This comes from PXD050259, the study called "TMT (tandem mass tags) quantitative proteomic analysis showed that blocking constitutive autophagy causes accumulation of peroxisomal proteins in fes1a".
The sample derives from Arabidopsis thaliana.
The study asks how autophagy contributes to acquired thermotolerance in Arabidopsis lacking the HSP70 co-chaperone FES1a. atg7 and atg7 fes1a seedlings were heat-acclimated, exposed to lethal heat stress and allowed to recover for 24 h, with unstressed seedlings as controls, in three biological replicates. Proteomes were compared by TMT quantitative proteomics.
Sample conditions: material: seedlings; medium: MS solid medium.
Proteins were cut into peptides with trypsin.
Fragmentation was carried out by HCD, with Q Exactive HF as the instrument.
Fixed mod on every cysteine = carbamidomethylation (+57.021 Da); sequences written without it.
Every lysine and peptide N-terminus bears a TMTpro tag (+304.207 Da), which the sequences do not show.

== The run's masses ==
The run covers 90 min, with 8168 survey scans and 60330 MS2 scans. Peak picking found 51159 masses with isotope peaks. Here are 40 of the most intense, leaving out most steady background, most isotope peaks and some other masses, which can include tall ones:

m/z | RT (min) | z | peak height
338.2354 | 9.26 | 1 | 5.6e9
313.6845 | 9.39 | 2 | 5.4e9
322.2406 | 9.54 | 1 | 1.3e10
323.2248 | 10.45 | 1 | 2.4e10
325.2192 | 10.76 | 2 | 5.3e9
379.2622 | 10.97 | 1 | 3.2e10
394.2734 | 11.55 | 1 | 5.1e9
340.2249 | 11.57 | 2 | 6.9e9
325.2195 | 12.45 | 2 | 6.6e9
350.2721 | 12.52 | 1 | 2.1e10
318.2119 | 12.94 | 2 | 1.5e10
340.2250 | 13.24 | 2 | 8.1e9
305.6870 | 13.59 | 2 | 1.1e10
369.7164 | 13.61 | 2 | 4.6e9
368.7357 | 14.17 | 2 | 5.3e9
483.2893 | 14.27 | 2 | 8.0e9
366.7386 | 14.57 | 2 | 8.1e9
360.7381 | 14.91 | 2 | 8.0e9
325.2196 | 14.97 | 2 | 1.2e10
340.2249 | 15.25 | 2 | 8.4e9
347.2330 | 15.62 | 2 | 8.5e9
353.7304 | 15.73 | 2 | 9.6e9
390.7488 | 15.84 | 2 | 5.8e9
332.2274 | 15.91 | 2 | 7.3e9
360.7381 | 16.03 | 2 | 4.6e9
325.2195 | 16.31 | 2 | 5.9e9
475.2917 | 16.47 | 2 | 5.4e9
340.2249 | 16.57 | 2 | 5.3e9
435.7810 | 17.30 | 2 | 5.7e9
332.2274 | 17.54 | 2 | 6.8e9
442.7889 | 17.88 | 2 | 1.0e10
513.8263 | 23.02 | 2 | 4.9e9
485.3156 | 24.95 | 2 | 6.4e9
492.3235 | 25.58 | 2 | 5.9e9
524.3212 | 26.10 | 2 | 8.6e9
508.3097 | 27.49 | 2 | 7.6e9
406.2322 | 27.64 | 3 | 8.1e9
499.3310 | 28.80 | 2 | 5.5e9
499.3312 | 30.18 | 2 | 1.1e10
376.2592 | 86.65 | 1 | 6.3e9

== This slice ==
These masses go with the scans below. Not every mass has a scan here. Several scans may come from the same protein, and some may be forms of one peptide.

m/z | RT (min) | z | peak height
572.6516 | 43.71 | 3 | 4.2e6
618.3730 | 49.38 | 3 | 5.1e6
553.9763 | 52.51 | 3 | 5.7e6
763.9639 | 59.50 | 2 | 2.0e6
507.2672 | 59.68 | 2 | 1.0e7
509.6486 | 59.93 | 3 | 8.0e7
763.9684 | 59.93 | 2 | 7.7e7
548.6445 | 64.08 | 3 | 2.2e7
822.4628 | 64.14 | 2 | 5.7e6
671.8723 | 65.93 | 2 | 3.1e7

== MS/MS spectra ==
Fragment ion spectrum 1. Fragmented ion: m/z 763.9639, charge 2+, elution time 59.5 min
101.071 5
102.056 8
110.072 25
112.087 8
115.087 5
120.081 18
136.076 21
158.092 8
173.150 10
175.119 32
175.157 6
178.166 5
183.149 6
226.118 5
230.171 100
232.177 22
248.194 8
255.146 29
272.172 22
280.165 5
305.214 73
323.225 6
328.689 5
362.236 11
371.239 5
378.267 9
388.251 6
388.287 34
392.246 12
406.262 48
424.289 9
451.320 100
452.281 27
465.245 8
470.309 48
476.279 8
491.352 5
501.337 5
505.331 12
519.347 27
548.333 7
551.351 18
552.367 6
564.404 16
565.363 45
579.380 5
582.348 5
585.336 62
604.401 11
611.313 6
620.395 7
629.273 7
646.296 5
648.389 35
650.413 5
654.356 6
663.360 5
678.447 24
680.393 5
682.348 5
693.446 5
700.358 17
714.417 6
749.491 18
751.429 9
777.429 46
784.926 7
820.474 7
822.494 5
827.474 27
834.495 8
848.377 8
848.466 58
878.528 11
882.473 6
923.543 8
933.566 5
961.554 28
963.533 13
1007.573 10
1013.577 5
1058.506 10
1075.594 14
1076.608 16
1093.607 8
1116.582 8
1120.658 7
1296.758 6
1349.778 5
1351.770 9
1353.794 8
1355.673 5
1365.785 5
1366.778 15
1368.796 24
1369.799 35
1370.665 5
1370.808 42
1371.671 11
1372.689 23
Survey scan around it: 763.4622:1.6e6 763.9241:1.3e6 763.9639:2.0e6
Possible peptides:
  SLVTEELK, highly likely, 90%
Source protein: Chaperone protein ClpC1, chloroplastic (CLPC1, Q9FI56) (or a close relative)
Fragment ions: 451.320 [y(1)], 305.214 [intact tag], 1076.608 [b(7)], 564.404 [y(2)], 963.533 [b(6)], 392.246 [b(1)], 505.331 [b(2)], 604.401 [b(3)], 923.543 [y(5)], 102.056 [immonium E], 834.495 [b(5)], 822.494 [y(4)], 693.446 [y(3)]
Another precursor seems to contribute: TLEEALNK [z=2] - 519.347 [b(2)], 565.363 [y(2)], 648.389 [b(3)], 678.447 [y(3)], 777.429 [b(4)], 848.466 [b(5)], 878.528 [y(5)], 961.554 [b(6)], 1007.573 [y(6)], 1075.594 [b(7)], 1120.658 [y(7)]

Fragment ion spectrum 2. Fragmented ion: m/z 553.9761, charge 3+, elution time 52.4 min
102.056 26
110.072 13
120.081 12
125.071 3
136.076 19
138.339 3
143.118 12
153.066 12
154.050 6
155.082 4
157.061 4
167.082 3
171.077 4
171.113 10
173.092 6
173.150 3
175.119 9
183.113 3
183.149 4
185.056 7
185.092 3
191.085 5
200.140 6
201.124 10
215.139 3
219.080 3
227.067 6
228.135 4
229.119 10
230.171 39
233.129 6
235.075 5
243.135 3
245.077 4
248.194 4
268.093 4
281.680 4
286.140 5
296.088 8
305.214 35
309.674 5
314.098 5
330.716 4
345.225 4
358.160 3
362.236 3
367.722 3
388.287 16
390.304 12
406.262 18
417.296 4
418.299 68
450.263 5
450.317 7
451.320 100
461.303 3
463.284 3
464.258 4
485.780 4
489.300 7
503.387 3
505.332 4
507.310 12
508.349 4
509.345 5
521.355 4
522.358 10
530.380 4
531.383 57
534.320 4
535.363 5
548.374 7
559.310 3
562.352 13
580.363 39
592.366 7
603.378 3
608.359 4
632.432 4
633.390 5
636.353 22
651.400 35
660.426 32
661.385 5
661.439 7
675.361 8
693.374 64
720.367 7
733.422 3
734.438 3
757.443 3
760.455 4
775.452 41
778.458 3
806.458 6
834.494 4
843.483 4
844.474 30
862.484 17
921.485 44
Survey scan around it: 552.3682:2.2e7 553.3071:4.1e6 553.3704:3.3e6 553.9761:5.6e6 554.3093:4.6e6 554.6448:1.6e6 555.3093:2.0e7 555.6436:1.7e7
Possible peptides:
  LLEDSM(ox)AEK, almost certain, 99%
Source protein: Chaperone protein ClpC1, chloroplastic (CLPC1, Q9FI56) (or a close relative)
Fragment ions: 451.320 [y(1)], 418.299 [b(1)], 531.383 [b(2)], 775.452 [b(4)], 580.363 [y(2)], 651.400 [y(3)], 305.214 [intact tag], 660.426 [b(3)], 844.474 [b(5)-H2O], 102.056 [immonium E], 862.484 [b(5)], 562.352 [y(2)-H2O], 390.304 [a(1)], 227.067 [int ED-H2O], 191.085 [int M(ox)A-CO], 235.075 [int SM(ox)], 633.390 [y(3)-H2O], 245.077 [int ED], 632.432 [a(3)], 281.680 [y(2)-H2O²⁺], 834.494 [a(5)], 757.443 [b(4)-H2O], 243.135 [int LE], 503.387 [a(2)], 358.160 [int LED], 734.438 [y(4)-CH4SO], 215.139 [int LE-CO], 219.080 [int M(ox)A]

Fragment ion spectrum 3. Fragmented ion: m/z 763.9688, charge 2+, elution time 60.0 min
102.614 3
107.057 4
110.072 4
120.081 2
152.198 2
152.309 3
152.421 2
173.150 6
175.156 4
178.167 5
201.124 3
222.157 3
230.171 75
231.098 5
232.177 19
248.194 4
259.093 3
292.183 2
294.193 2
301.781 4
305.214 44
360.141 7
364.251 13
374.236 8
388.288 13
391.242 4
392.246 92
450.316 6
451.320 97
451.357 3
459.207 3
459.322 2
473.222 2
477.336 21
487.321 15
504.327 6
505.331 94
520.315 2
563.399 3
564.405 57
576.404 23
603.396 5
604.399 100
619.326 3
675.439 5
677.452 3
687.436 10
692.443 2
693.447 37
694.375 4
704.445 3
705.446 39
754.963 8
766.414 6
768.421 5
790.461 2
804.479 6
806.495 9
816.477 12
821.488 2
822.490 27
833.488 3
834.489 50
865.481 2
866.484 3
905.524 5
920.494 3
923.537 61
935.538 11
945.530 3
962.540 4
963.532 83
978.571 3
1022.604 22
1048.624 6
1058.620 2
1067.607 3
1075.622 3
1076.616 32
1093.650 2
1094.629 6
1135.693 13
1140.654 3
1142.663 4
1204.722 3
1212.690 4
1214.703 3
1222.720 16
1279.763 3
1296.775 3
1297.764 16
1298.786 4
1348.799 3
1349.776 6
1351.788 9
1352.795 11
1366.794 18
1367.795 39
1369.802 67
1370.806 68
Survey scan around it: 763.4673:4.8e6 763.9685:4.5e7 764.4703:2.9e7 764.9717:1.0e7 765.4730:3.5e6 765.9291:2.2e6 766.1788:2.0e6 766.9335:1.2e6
Same precursor as scan 1. The peaks in common include that scan's b(5), b(6), b(7), y(1), y(2), y(3), y(4) and y(5).
Possible peptides:
  SLVTEELK, almost certain, 99%
Source protein: Chaperone protein ClpC1, chloroplastic (CLPC1, Q9FI56) (or a close relative)
Fragment ions: 604.399 [b(3)], 451.320 [y(1)], 505.331 [b(2)], 392.246 [b(1)], 963.532 [b(6)], 923.537 [y(5)], 564.405 [y(2)], 834.489 [b(5)], 305.214 [intact tag], 705.446 [b(4)], 693.447 [y(3)], 1076.616 [b(7)], 822.490 [y(4)], 576.404 [a(3)], 1022.604 [y(6)], 477.336 [a(2)], 487.321 [b(2)-H2O], 1135.693 [y(7)], 364.251 [a(1)], 816.477 [b(5)-H2O], 935.538 [a(6)], 687.436 [b(4)-H2O], 806.495 [a(5)], 754.963 [precursor-H2O²⁺], 360.141 [int TEE], 804.479 [y(4)-H2O], 1048.624 [a(7)], 675.439 [y(3)-H2O], 905.524 [y(5)-H2O], 231.098 [int TE], 459.207 [int VTEE], 945.530 [b(6)-H2O], 677.452 [a(4)], 259.093 [int EE], 201.124 [int VT], 473.222 [int TEEL]

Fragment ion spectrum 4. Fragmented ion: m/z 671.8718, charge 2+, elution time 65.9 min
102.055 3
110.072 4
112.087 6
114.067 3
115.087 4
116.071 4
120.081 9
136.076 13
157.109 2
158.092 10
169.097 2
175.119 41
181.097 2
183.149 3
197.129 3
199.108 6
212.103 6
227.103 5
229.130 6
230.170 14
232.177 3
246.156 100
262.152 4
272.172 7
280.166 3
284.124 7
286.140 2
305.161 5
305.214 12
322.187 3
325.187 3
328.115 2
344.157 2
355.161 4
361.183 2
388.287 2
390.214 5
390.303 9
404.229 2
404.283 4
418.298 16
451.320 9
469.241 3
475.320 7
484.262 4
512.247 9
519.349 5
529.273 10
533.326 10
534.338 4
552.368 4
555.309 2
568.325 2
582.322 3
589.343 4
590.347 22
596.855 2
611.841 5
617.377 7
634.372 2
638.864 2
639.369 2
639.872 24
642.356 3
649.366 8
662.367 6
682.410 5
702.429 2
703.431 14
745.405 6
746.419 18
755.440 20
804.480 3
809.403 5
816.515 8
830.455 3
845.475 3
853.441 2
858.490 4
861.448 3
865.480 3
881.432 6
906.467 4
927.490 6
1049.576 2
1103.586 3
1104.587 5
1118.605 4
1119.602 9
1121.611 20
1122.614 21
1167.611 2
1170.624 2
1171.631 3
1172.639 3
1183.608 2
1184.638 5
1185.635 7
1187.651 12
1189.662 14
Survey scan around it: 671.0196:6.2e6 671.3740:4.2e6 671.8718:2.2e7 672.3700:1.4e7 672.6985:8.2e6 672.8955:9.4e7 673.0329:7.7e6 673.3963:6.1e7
Possible peptides:
  LDEM(ox)IVFR, almost certain, 99%
Source protein: Chaperone protein ClpC1, chloroplastic (CLPC1, Q9FI56) (or a close relative)
Fragment ions: 175.119 [y(1)], 639.872 [precursor-CH4SO²⁺], 746.419 [y(6)-CH4SO], 418.298 [b(1)], 305.214 [intact tag], 158.092 [y(1)-NH3], 533.326 [b(2)], 120.081 [immonium F], 390.303 [a(1)], 617.377 [y(5)-CH4SO], 745.405 [b(4)-CH4SO], 662.367 [b(3)], 112.087 [immonium R-NH3], 305.161 [y(2)-NH3], 809.403 [b(4)], 858.490 [b(5)-CH4SO], 534.338 [y(4)], 102.055 [immonium E], 322.187 [y(2)], 861.448 [y(7)-CH4SO], 634.372 [a(3)], 404.229 [y(3)-NH3], 157.109 [y(1)-H2O]

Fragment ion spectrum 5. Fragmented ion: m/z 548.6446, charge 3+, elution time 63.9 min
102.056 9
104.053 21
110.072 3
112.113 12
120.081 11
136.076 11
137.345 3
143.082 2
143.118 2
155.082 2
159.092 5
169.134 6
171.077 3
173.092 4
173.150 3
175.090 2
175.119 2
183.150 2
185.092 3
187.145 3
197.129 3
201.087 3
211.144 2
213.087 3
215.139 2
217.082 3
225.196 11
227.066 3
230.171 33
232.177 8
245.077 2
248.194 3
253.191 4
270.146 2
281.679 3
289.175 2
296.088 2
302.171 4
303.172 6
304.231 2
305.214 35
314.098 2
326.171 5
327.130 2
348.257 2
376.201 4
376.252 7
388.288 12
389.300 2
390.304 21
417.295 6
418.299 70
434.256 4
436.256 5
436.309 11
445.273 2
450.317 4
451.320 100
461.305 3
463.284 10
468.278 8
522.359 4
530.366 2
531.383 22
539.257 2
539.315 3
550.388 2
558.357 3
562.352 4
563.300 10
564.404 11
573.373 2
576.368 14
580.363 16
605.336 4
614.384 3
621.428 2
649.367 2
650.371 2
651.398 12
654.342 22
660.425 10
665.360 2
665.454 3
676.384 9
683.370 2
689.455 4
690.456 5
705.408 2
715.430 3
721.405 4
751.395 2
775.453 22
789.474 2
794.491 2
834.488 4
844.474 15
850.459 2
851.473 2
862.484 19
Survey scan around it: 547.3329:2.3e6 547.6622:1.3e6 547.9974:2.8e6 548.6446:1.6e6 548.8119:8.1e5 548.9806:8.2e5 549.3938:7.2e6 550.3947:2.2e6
Compared with scan 2, this peptide measures about 15.99 Da lighter. The peaks in common include scan 2's b(1), b(2), b(3), b(4), b(5), y(1), y(2) and y(3).
Possible peptides:
  LLEDSMAEK, almost certain, 99%
Source protein: Chaperone protein ClpC1, chloroplastic (CLPC1, Q9FI56) (or a close relative)
Fragment ions: 451.320 [y(1)], 418.299 [b(1)], 305.214 [intact tag], 531.383 [b(2)], 775.453 [b(4)], 390.304 [a(1)], 104.053 [immonium M], 862.484 [b(5)], 580.363 [y(2)], 844.474 [b(5)-H2O], 651.398 [y(3)], 660.425 [b(3)], 102.056 [immonium E], 834.488 [a(5)], 562.352 [y(2)-H2O], 173.092 [int AE-CO], 281.679 [y(2)-H2O²⁺], 217.082 [int ED-CO], 227.066 [int ED-H2O], 201.087 [int AE], 245.077 [int ED]

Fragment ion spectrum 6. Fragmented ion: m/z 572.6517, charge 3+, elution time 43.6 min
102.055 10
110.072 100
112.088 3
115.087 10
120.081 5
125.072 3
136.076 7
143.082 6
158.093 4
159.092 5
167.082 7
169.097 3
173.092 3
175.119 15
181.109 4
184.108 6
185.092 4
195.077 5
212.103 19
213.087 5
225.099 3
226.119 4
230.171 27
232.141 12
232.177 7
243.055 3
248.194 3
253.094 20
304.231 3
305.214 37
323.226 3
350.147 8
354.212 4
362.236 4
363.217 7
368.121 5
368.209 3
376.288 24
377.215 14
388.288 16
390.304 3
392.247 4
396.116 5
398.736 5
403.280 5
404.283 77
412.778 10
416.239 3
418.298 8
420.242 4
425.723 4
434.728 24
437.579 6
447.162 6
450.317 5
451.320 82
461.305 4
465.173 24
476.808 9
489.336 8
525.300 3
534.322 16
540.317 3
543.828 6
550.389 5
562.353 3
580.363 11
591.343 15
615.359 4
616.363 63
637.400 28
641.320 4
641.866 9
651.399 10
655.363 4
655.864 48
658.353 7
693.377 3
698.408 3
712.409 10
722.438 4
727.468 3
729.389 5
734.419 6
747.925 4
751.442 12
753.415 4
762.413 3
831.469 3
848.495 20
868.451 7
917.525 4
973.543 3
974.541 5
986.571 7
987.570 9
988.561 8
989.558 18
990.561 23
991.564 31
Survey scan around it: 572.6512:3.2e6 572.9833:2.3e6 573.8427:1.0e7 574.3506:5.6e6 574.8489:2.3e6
Possible peptides:
  VPDHDPNWK, highly likely, 95%
Source protein: ADP-glucose phosphorylase (At5g18200, Q9FK51)
Fragment ions: 110.072 [immonium H], 451.320 [y(1)], 404.283 [b(1)], 616.363 [b(3)], 305.214 [intact tag], 637.400 [y(2)], 376.288 [a(1)], 434.728 [b(5)²⁺], 465.173 [int PDHD], 848.495 [y(4)], 253.094 [int DH], 212.103 [int PN], 377.215 [b(4)²⁺], 751.442 [y(3)], 350.147 [int PDH], 868.451 [b(5)], 184.108 [int PN-CO], 734.419 [y(3)-NH3], 368.121 [int DHD], 213.087 [int PD], 159.092 [immonium W], 425.723 [b(5)-H2O²⁺], 753.415 [b(4)], 185.092 [int PD-CO], 225.099 [int DH-CO], 368.209 [b(4)-H2O²⁺], 831.469 [y(4)-NH3], 416.239 [y(4)-NH3²⁺]

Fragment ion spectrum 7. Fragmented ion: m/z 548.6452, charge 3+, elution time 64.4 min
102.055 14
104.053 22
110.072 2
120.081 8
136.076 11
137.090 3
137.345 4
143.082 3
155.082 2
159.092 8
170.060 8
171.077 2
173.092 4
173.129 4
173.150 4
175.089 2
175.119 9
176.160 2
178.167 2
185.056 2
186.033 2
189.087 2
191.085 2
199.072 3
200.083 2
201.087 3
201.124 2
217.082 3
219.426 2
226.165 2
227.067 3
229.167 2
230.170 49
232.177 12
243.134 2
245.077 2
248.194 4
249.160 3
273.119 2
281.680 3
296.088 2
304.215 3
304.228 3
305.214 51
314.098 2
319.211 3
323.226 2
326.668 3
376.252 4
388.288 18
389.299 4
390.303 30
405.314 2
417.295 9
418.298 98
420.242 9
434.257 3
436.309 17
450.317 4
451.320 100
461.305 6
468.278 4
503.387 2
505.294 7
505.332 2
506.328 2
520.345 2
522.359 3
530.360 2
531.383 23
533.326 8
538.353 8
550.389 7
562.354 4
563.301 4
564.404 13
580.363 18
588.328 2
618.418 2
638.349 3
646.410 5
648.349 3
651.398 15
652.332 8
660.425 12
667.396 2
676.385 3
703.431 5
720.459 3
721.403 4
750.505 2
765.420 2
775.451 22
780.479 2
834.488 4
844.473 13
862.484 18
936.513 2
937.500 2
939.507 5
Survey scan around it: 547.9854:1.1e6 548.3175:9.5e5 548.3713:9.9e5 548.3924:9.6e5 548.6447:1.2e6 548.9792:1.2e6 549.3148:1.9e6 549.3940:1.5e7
The same precursor as scan 5. The peaks in common include scan 5's b(1), b(2), b(3), b(4), b(5), y(1), y(2) and y(3).
Possible peptides:
  LLEDSMAEK, almost certain, 99%
Source protein: Chaperone protein ClpC1, chloroplastic (CLPC1, Q9FI56) (or a close relative)
Fragment ions: 451.320 [y(1)], 418.298 [b(1)], 305.214 [intact tag], 390.303 [a(1)], 531.383 [b(2)], 104.053 [immonium M], 775.451 [b(4)], 862.484 [b(5)], 580.363 [y(2)], 651.398 [y(3)], 102.055 [immonium E], 844.473 [b(5)-H2O], 660.425 [b(3)], 834.488 [a(5)], 562.354 [y(2)-H2O], 173.092 [int AE-CO], 201.087 [int AE], 281.680 [y(2)-H2O²⁺], 217.082 [int ED-CO], 227.067 [int ED-H2O], 245.077 [int ED], 243.134 [int LE], 226.165 [y(1)²⁺], 765.420 [y(4)-NH3], 503.387 [a(2)]

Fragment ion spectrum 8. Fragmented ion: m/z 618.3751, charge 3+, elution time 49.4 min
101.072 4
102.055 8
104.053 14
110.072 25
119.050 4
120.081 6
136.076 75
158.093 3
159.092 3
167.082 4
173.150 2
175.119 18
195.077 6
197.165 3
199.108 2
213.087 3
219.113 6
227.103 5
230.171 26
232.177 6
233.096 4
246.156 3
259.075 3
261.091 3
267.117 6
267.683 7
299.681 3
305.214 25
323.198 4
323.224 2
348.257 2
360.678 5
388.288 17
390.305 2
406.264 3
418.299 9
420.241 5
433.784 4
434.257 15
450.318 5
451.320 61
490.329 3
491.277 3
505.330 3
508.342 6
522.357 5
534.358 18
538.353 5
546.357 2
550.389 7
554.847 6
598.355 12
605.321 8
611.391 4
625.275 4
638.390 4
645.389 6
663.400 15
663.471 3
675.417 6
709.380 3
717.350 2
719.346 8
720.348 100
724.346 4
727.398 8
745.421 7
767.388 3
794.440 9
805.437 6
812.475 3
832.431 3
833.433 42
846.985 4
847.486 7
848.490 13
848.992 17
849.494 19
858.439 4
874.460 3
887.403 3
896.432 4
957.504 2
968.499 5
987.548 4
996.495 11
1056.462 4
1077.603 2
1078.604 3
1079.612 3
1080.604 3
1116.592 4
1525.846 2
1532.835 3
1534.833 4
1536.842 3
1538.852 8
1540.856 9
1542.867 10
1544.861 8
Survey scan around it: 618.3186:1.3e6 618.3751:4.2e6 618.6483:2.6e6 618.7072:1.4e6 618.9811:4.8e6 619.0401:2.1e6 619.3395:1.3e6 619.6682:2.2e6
Possible peptides:
  KEIELQVTER, highly likely, 90%
Source protein: Chaperone protein ClpC1, chloroplastic (CLPC1, Q9FI56) (or a close relative)
Fragment ions: 305.214 [intact tag], 175.119 [y(1)], 102.055 [immonium E], 745.421 [y(6)], 675.417 [b(6)²⁺], 554.847 [b(4)²⁺], 611.391 [b(5)²⁺], 1116.592 [y(9)], 433.784 [b(2)²⁺], 101.072 [immonium Q], 987.548 [y(8)], 158.093 [y(1)-NH3], 490.329 [b(3)²⁺], 874.460 [y(7)]
Another precursor seems to contribute: EFGEECHLVK [z=3] - 451.320 [y(1)], 550.389 [y(2)], 663.471 [y(3)], 767.388 [b(4)], 896.432 [b(5)], 1056.462 [b(6)]

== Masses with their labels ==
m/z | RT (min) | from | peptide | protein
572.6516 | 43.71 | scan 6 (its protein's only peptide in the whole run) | VPDHDPNWK | At5g18200 (rests on one peptide)
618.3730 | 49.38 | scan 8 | KEIELQVTER | CLPC1 (or a close relative)
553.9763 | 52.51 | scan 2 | LLEDSM(ox)AEK | CLPC1 (or a close relative)
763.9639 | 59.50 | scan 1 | SLVTEELK | CLPC1 (or a close relative)
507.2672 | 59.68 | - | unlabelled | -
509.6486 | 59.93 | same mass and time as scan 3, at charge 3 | SLVTEELK | CLPC1 (or a close relative)
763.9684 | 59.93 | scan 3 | SLVTEELK | CLPC1 (or a close relative)
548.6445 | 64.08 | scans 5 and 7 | LLEDSMAEK | CLPC1 (or a close relative)
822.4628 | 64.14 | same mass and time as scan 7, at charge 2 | LLEDSMAEK | CLPC1 (or a close relative)
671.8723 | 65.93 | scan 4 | LDEM(ox)IVFR | CLPC1 (or a close relative)

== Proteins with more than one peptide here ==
- Scans 1, 2, 3, 4, 5, 7 and 8: 4 peptides of Chaperone protein ClpC1, chloroplastic (CLPC1, Q9FI56). These scans cover residues 790-797, 808-815, 840-849 and 875-883 of its 929 residues. Each could also come from a close relative.